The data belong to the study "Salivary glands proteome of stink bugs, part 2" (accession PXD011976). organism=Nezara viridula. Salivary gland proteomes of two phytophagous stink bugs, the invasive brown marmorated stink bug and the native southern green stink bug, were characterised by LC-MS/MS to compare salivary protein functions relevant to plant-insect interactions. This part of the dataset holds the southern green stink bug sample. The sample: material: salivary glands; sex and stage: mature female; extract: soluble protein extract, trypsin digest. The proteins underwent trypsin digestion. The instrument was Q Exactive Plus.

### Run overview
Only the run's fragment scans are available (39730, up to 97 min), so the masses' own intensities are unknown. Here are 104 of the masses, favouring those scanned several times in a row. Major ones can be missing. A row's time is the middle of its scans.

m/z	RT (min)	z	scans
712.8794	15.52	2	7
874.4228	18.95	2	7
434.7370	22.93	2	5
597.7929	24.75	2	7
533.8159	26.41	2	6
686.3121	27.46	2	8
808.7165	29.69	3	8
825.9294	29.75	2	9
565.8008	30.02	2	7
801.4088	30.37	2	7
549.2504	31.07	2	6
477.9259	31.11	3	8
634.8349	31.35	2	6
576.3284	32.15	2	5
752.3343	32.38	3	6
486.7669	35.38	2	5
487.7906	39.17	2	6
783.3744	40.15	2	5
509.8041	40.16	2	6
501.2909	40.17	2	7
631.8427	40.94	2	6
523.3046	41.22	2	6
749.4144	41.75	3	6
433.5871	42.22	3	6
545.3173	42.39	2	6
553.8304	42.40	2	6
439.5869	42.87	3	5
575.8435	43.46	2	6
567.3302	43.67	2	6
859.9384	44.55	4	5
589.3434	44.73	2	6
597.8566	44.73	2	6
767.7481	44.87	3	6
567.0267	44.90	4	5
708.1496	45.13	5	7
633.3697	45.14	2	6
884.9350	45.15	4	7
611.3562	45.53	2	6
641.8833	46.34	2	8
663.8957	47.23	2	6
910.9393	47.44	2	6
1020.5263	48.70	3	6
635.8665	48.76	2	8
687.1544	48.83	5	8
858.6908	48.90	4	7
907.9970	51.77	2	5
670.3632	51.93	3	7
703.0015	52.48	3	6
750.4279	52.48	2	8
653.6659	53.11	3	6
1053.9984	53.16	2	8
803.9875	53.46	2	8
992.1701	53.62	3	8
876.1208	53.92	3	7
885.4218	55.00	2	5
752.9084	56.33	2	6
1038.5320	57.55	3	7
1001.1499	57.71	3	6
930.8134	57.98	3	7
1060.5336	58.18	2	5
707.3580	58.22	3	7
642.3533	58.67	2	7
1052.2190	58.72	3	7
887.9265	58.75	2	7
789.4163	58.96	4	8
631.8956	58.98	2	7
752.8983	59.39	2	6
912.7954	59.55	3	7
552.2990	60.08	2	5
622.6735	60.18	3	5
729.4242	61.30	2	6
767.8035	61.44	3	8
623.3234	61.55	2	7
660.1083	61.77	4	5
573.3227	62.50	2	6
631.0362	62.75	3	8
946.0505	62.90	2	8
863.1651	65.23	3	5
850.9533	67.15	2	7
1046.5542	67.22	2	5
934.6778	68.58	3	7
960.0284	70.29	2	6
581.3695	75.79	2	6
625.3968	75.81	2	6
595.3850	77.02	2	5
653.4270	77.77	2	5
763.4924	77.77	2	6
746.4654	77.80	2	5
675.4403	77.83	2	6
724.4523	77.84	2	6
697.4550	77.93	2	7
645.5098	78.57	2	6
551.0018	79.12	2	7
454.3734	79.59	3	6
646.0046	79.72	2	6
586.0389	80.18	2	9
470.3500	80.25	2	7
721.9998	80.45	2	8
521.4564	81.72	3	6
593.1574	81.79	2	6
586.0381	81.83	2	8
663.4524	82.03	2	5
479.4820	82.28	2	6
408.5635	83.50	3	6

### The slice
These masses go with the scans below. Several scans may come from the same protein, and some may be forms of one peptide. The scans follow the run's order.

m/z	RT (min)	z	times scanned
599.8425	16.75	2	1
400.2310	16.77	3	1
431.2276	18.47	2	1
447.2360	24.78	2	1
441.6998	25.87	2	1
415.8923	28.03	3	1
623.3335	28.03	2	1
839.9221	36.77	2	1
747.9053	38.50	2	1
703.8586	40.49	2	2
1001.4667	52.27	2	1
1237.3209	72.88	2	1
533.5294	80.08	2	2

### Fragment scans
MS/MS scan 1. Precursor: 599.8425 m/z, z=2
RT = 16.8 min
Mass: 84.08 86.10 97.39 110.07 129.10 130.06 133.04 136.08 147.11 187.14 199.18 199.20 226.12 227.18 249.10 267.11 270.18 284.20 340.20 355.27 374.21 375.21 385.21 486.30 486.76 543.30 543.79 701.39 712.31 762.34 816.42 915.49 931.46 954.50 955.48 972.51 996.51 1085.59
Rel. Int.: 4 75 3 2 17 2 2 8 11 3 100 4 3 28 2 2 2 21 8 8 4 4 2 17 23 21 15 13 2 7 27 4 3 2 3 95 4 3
Annotated peaks: 147.11: y(1) +K | 486.30: y(4) +PNK | 701.39: y(6) +TN | 816.42: y(7) +D | 915.49: y(8) +V | 972.51: y(9) +G | 486.76: y(9)^2 | 1085.59: y(10) +I | 543.30: y(10)^2 | 227.18: b(2) +II | 284.20: b(3) +G | 129.10: y(1)-H2O | 954.50: y(9)-H2O | 955.48: y(9)-NH3 | 199.18: a(2) | 270.18: internal IGV | 340.20: internal PNK | 385.21: internal IGVD | 84.08: imm(K-NH3) | 86.10: imm(L/I)
Leading candidate: IIGVDTNPNKK
ID confidence: firm
Other possibilities: none

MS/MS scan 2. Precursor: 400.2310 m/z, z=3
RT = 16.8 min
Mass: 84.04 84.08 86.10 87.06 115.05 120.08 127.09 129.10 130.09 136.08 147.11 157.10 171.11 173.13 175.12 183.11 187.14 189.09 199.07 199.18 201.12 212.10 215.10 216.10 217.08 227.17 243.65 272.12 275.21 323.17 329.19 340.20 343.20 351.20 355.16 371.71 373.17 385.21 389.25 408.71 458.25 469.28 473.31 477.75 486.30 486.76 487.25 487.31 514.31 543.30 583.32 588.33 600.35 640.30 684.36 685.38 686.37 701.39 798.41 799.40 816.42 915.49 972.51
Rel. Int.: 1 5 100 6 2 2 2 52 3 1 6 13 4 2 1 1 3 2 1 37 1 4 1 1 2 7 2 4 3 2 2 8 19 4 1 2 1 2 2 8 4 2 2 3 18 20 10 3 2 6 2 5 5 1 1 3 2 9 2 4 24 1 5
Same neutral mass as scan 1, in a different charge state and at about the same time. Shared peaks include that scan's y(1), y(4), y(6), y(7), y(8), y(9), y(9)^2 and y(10)^2.
Annotated peaks: 147.11: y(1) +K | 275.21: y(2) +K | 389.25: y(3) +N | 486.30: y(4) +P | 243.65: y(4)^2 | 600.35: y(5) +N | 701.39: y(6) +T | 351.20: y(6)^2 | 816.42: y(7) +D | 408.71: y(7)^2 | 915.49: y(8) +V | 458.25: y(8)^2 | 972.51: y(9) +G | 486.76: y(9)^2 | 543.30: y(10)^2 +I | 227.17: b(2) +II | 129.10: y(1)-H2O | 130.09: y(1)-NH3 | 583.32: y(5)-NH3 | 684.36: y(6)-NH3 | 798.41: y(7)-H2O | 799.40: y(7)-NH3 | 477.75: y(9)-H2O^2 | 199.18: a(2) | 157.10: internal GV | 171.11: internal IG | 189.09: internal DT-CO | 199.07: internal DT-H2O | 212.10: internal NP | 215.10: internal VD | 216.10: internal TN | 217.08: internal DT | 272.12: internal GVD | 340.20: internal PNK | 373.17: internal GVDT | 385.21: internal IGVD | 84.08: imm(K-NH3) | 86.10: imm(L/I) | 87.06: imm(N)
Leading candidate: IIGVDTNPNKK
ID confidence: firm
Other possibilities: none

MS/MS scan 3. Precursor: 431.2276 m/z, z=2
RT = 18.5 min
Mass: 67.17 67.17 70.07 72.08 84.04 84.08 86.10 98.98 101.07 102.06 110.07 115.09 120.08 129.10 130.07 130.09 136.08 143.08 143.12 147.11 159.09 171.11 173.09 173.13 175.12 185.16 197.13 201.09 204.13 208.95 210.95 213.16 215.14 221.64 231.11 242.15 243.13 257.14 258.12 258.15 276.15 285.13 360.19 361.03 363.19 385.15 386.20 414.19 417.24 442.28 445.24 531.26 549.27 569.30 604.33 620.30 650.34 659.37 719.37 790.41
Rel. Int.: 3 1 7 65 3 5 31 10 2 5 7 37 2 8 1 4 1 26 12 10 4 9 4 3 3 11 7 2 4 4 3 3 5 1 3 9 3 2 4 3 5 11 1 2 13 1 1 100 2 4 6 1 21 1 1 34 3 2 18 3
Annotated peaks: 147.11: y(1) +K | 276.15: y(2) +E | 363.19: y(3) +S | 549.27: y(4) +W | 620.30: y(5) +A | 719.37: y(6) +V | 360.19: y(6)^2 | 790.41: y(7) +A | 143.08: b(2) +AA | 242.15: b(3) +V | 129.10: y(1)-H2O | 130.09: y(1)-NH3 | 258.15: y(2)-H2O | 531.26: y(4)-H2O | 115.09: a(2) | 143.12: internal AV-CO | 171.11: internal AV | 258.12: internal AW | 72.08: imm(V) | 84.04: imm(E-H2O) | 84.08: imm(K-NH3) | 102.06: imm(E) | 159.09: imm(W)
Leading candidate: AAVAWSEK
ID confidence: firm
Other possibilities: none

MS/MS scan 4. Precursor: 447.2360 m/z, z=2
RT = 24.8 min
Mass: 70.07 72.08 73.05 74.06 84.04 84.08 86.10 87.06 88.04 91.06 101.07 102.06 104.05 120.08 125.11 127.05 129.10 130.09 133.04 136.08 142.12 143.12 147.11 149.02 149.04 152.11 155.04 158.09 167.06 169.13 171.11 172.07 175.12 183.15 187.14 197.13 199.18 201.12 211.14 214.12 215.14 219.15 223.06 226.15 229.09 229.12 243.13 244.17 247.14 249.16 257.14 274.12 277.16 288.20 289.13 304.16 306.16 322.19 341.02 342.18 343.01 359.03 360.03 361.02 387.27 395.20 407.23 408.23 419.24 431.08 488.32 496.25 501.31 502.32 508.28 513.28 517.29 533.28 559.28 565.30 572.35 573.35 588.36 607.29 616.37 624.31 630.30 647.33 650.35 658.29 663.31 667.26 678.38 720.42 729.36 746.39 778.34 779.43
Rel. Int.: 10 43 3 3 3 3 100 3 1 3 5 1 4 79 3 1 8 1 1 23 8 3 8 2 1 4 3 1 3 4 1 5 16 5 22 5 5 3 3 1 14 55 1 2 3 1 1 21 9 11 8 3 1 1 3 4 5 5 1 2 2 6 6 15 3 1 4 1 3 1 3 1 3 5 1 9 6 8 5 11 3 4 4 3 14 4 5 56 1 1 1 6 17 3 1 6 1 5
Annotated peaks: none made
Leading candidate: none found
Several fragments fit a peptide of similar m/z: LTLGTYPK, charge 2, m/z 446.76; its peaks: 147.11: y(1) | 215.14: b(2) | 244.17: y(2) | 407.23: y(3) | 508.28: y(4) | 565.30: y(5) | 678.38: y(6) | 779.43: y(7)

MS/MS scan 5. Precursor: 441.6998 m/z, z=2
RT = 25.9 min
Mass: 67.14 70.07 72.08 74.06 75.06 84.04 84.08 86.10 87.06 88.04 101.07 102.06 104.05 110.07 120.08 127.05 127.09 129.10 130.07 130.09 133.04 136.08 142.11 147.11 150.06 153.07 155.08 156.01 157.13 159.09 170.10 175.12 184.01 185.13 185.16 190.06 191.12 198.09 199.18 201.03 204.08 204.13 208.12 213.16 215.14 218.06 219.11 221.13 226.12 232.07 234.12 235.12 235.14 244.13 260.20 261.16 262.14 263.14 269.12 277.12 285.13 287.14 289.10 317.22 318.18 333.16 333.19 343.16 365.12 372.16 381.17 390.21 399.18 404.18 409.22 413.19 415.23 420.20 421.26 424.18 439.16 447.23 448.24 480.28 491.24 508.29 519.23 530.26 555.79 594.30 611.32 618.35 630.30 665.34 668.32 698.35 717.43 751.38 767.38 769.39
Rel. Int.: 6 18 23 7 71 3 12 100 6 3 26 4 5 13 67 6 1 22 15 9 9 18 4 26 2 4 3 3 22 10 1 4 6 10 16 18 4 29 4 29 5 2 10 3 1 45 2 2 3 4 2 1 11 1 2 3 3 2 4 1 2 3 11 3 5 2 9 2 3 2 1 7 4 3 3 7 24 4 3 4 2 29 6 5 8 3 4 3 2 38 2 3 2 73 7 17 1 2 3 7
Annotated peaks: 147.11: y(1) +K | 333.19: y(2) +W | 390.21: y(3) +G | 447.23: y(4) +G | 594.30: y(5) +F | 665.34: y(6) +A | 413.19: y(7)^2 +C(+57.02) | 218.06: b(2) +GC(+57.02) | 289.10: b(3) +A | 129.10: y(1)-H2O | 130.09: y(1)-NH3 | 190.06: a(2) | 333.16: internal AFGG | 84.08: imm(K-NH3) | 120.08: imm(F) | 133.04: imm(C(cam)) | 159.09: imm(W)
Leading candidate: GC(+57.02)AFGGWK
ID confidence: firm
Other possibilities: none

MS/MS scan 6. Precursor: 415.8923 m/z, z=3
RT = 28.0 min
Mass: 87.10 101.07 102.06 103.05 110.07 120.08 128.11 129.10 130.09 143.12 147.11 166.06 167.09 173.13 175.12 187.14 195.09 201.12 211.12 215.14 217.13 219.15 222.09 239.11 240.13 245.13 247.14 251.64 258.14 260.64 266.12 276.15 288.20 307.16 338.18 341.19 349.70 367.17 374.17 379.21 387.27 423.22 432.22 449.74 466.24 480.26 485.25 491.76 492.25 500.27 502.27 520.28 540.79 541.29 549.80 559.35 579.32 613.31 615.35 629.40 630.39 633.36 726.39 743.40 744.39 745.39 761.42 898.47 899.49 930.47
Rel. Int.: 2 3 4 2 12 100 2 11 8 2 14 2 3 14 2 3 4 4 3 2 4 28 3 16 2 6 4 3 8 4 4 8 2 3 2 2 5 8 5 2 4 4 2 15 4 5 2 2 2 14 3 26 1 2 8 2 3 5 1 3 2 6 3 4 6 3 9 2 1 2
Annotated peaks: 147.11: y(1) +K | 276.15: y(2) +E | 423.22: y(3) +F | 520.28: y(4) +P | 260.64: y(4)^2 | 633.36: y(5) +L | 761.42: y(6) +Q | 898.47: y(7) +H | 449.74: y(7)^2 | 500.27: y(8)^2 +T | 549.80: y(9)^2 +V | 247.14: b(2) +FV | 485.25: b(4) +TH | 613.31: b(5) +Q | 307.16: b(5)^2 | 726.39: b(6) +L | 129.10: y(1)-H2O | 130.09: y(1)-NH3 | 258.14: y(2)-H2O | 615.35: y(5)-H2O | 743.40: y(6)-H2O | 744.39: y(6)-NH3 | 540.79: y(9)-H2O^2 | 219.15: a(2) | 173.13: internal VT-CO | 201.12: internal VT | 211.12: internal TH-CO | 217.13: internal PF-CO | 239.11: internal TH | 245.13: internal PF | 266.12: internal HQ | 338.18: internal VTH | 367.17: internal THQ | 374.17: internal PFE | 379.21: internal HQL | 466.24: internal VTHQ | 480.26: internal THQL | 101.07: imm(Q) | 102.06: imm(E) | 110.07: imm(H) | 120.08: imm(F) | 541.29: y(9)-H2O^2 M+1
Leading candidate: FVTHQLPFEK
ID confidence: firm
Other possibilities: none

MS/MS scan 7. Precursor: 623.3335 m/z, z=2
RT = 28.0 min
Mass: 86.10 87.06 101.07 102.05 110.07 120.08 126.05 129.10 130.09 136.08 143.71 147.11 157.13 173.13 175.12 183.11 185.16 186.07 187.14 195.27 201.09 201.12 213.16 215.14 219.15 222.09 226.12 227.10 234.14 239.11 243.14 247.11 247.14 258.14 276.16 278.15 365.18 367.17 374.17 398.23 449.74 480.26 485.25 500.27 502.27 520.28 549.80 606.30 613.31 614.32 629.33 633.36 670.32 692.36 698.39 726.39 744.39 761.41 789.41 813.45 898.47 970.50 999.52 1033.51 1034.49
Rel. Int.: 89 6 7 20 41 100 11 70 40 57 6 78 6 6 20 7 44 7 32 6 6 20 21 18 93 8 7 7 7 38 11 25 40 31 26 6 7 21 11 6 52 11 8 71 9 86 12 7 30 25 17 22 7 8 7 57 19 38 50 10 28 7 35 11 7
Same neutral mass as scan 6, in a different charge state and at about the same time. Recurring here: that scan's y(2), y(4), y(5), y(6), y(7), y(7)^2, y(8)^2 and y(9)^2.
Annotated peaks: 147.11: y(1) +K | 276.16: y(2) +E | 520.28: y(4) +PF | 633.36: y(5) +L | 761.41: y(6) +Q | 898.47: y(7) +H | 449.74: y(7)^2 | 999.52: y(8) +T | 500.27: y(8)^2 | 549.80: y(9)^2 +V | 247.14: b(2) +FV | 485.25: b(4) +TH | 613.31: b(5) +Q | 726.39: b(6) +L | 970.50: b(8) +PF | 129.10: y(1)-H2O | 130.09: y(1)-NH3 | 258.14: y(2)-H2O | 502.27: y(4)-H2O | 744.39: y(6)-NH3 | 219.15: a(2) | 698.39: a(6) | 614.32: precursor-H2O^2 | 173.13: internal VT-CO | 183.11: internal VT-H2O | 201.12: internal VT | 239.11: internal TH | 367.17: internal THQ | 374.17: internal PFE | 480.26: internal THQL | 86.10: imm(L/I) | 101.07: imm(Q) | 102.05: imm(E) | 110.07: imm(H) | 120.08: imm(F)
Leading candidate: FVTHQLPFEK
ID confidence: firm
Other possibilities: none

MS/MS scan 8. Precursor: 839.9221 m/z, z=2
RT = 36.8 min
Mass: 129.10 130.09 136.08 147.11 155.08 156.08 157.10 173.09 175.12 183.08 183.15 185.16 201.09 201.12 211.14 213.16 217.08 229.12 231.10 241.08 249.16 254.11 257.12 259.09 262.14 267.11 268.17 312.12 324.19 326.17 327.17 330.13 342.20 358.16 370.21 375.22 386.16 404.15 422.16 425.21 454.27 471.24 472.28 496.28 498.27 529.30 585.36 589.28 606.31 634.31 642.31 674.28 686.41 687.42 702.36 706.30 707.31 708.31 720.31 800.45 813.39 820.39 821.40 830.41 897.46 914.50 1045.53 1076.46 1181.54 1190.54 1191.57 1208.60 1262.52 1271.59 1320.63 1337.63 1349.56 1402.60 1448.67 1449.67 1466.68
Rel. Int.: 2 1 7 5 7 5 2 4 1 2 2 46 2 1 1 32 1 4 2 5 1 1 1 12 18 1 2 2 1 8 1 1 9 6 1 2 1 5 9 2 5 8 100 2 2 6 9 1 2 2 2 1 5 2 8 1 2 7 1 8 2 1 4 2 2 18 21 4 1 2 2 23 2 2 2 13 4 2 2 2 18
Annotated peaks: 147.11: y(1) +K | 262.14: y(2) +D | 375.22: y(3) +L | 472.28: y(4) +P | 585.36: y(5) +L | 686.41: y(6) +T | 800.45: y(7) +N | 914.50: y(8) +N | 1045.53: y(9) +M | 1208.60: y(10) +Y | 1337.63: y(11) +E | 1466.68: y(12) +E | 213.16: b(2) +LV | 342.20: b(3) +E | 471.24: b(4) +E | 634.31: b(5) +Y | 129.10: y(1)-H2O | 130.09: y(1)-NH3 | 454.27: y(4)-H2O | 897.46: y(8)-NH3 | 1191.57: y(10)-NH3 | 1320.63: y(11)-NH3 | 1448.67: y(12)-H2O | 1449.67: y(12)-NH3 | 324.19: b(3)-H2O | 1076.46: b(9)-H2O | 1190.54: b(10)-NH3 | 185.16: a(2) | 606.31: a(5) | 183.15: internal LP-CO | 201.12: internal VE-CO | 211.14: internal LP | 229.12: internal VE | 231.10: internal EE-CO | 241.08: internal EE-H2O | 259.09: internal EE | 326.17: internal PLD | 358.16: internal VEE | 404.15: internal EEY-H2O | 422.16: internal EEY | 136.08: imm(Y)
Leading candidate: LVEEYMNNTLPLDK
ID confidence: firm
Other possibilities: none

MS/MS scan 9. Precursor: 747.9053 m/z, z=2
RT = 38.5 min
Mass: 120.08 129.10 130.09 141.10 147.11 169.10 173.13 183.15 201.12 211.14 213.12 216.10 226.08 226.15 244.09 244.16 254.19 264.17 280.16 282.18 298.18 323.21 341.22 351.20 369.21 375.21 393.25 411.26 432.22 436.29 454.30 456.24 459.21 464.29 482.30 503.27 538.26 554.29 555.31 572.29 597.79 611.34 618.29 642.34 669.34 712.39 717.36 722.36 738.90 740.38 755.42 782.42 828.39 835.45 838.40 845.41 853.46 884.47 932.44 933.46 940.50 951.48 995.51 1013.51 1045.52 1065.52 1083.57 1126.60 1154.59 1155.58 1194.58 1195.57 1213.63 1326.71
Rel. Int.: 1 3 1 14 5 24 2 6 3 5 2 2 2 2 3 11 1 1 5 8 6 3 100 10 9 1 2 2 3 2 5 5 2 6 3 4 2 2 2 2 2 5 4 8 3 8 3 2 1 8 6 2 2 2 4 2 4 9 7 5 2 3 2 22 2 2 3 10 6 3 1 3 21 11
Annotated peaks: 147.11: y(1) +K | 244.16: y(2) +P | 341.22: y(3) +P | 456.24: y(4) +D | 555.31: y(5) +V | 642.34: y(6) +S | 755.42: y(7) +I | 884.47: y(8) +E | 1013.51: y(9) +E | 1126.60: y(10) +I | 1213.63: y(11) +S | 1326.71: y(12) +L | 712.39: y(13)^2 +P | 169.10: b(2) +AP | 282.18: b(3) +L | 369.21: b(4) +S | 482.30: b(5) +I | 611.34: b(6) +E | 740.38: b(7) +E | 853.46: b(8) +I | 940.50: b(9) +S | 1154.59: b(11) +VD | 129.10: y(1)-H2O | 130.09: y(1)-NH3 | 226.15: y(2)-H2O | 323.21: y(3)-H2O | 995.51: y(9)-H2O | 264.17: b(3)-H2O | 351.20: b(4)-H2O | 464.29: b(5)-H2O | 722.36: b(7)-H2O | 835.45: b(8)-H2O | 141.10: a(2) | 254.19: a(3) | 454.30: a(5) | 738.90: precursor-H2O^2 | 173.13: internal LS-CO | 183.15: internal PL-CO | 201.12: internal LS | 211.14: internal PL | 280.16: internal PLS-H2O | 298.18: internal PLS | 411.26: internal PLSI | 459.21: internal SIEE | 669.34: internal PLSIEE
Leading candidate: APLSIEEISVDPPK
ID confidence: firm
Other possibilities: none

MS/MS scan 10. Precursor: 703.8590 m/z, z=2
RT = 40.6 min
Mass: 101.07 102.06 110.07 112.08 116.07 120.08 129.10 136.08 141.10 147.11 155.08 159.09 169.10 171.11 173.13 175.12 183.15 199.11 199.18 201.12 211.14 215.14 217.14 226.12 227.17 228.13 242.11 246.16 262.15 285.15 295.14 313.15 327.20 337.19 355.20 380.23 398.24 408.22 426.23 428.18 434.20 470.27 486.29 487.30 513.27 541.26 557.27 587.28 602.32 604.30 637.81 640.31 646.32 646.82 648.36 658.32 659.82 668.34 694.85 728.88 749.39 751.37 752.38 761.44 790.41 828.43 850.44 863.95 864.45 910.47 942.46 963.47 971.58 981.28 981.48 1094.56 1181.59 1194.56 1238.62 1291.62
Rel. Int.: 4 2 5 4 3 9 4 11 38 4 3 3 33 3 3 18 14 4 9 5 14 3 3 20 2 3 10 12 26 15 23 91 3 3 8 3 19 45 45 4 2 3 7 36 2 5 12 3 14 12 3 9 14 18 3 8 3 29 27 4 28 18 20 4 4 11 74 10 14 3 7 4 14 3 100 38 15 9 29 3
Annotated peaks: 175.12: y(1) +R | 262.15: y(2) +S | 434.20: y(4) +GD | 604.30: y(6) +GL | 751.37: y(7) +F | 864.45: y(8) +I | 1194.56: y(11) +TDN | 1291.62: y(12) +P | 646.32: y(12)^2 | 211.14: b(2) +IP | 541.26: b(5) +TDN | 587.28: y(6)-NH3 | 637.81: y(12)-NH3^2 | 183.15: a(2) | 513.27: a(5) | 120.08: imm(F) | 646.82: y(12)^2 M+1 | 752.38: y(7) M+1
Leading candidate: IPTDNIFGLGDSR as its M+2 isotope
ID confidence: fair
Other possibilities: none

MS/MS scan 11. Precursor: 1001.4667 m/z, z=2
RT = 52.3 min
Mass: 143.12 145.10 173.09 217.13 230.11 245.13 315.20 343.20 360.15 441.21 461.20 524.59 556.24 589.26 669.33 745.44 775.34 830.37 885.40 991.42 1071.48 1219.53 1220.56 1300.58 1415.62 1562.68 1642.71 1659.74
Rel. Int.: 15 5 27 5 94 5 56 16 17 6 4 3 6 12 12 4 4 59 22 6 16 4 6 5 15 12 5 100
Annotated peaks: 441.21: y(3) +YMK | 556.24: y(4) +D | 669.33: y(5) +L | 885.40: y(7) +TD | 1071.48: y(8) +W | 1300.58: y(10) +TQ | 1415.62: y(11) +D | 1562.68: y(12) +F | 1659.74: y(13) +P | 830.37: y(13)^2 | 173.09: b(2) +TA | 230.11: b(3) +G | 343.20: b(4) +I | 1642.71: y(13)-NH3 | 145.10: a(2) | 315.20: a(4) | 217.13: internal PF-CO | 245.13: internal PF | 360.15: internal PFD | 461.20: internal PFDT | 589.26: internal PFDTQ | 775.34: internal PFDTQW
Leading candidate: TAGIPFDTQWTDLDYMK
ID confidence: firm
Other possibilities: none

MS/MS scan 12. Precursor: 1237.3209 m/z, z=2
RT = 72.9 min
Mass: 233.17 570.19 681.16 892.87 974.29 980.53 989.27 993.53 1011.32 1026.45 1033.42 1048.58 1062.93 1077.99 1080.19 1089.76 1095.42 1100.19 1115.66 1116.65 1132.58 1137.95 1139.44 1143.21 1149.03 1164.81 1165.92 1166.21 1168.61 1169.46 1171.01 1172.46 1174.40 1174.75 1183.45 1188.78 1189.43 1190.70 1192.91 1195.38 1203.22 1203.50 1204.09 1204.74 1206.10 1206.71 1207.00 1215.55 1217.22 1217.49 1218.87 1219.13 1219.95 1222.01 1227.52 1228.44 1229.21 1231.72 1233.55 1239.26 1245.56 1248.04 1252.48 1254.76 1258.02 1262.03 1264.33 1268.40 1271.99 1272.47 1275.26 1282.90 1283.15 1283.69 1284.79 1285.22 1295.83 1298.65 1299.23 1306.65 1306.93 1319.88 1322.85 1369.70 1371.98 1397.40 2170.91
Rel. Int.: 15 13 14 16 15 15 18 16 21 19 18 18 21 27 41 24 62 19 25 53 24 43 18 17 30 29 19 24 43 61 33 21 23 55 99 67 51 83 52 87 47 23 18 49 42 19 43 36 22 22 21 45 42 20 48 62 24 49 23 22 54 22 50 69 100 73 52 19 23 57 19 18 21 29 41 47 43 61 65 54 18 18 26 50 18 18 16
Annotated peaks: none made
Leading candidate: none found

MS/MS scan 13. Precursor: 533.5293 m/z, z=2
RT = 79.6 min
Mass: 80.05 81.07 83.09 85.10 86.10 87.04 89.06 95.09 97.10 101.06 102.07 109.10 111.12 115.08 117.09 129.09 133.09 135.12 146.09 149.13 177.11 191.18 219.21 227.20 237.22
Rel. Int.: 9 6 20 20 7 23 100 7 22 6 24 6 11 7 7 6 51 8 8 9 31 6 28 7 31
Annotated peaks: none made
Leading candidate: unknown

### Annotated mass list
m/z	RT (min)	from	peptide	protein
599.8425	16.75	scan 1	IIGVDTNPNKK	S-(hydroxymethyl)glutathione dehydrogenase (A0A9P0HT88)
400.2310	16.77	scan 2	IIGVDTNPNKK	S-(hydroxymethyl)glutathione dehydrogenase (A0A9P0HT88)
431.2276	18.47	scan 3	AAVAWSEK	S-(hydroxymethyl)glutathione dehydrogenase (A0A9P0HT88)
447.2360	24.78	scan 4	unlabelled	-
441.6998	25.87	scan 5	GC(+57.02)AFGGWK	S-(hydroxymethyl)glutathione dehydrogenase (A0A9P0HT88)
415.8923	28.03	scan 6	FVTHQLPFEK	S-(hydroxymethyl)glutathione dehydrogenase (A0A9P0HT88)
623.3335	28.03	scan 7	FVTHQLPFEK	S-(hydroxymethyl)glutathione dehydrogenase (A0A9P0HT88)
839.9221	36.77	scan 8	LVEEYMNNTLPLDK	S-(hydroxymethyl)glutathione dehydrogenase (A0A9P0HT88)
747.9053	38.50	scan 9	APLSIEEISVDPPK	S-(hydroxymethyl)glutathione dehydrogenase (A0A9P0HT88)
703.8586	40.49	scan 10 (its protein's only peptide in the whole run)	IPTDNIFGLGDSR as its M+2 isotope (uncertain)	P-type domain-containing protein (A0A9P0HDD3), if the peptide is right (rests on one peptide)
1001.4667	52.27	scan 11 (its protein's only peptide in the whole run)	TAGIPFDTQWTDLDYMK	P-type domain-containing protein (A0A9P0HDD3) (rests on one peptide)
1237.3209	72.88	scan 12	unlabelled	-
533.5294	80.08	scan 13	unlabelled	-

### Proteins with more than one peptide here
- Scans 1, 2, 3, 5, 6, 7, 8 and 9: 6 peptides of S-(hydroxymethyl)glutathione dehydrogenase (NEZAVI_LOCUS15397, A0A9P0HT88). These scans cover residues 13-34, 222-232, 320-327 and 335-358 of its 380 residues.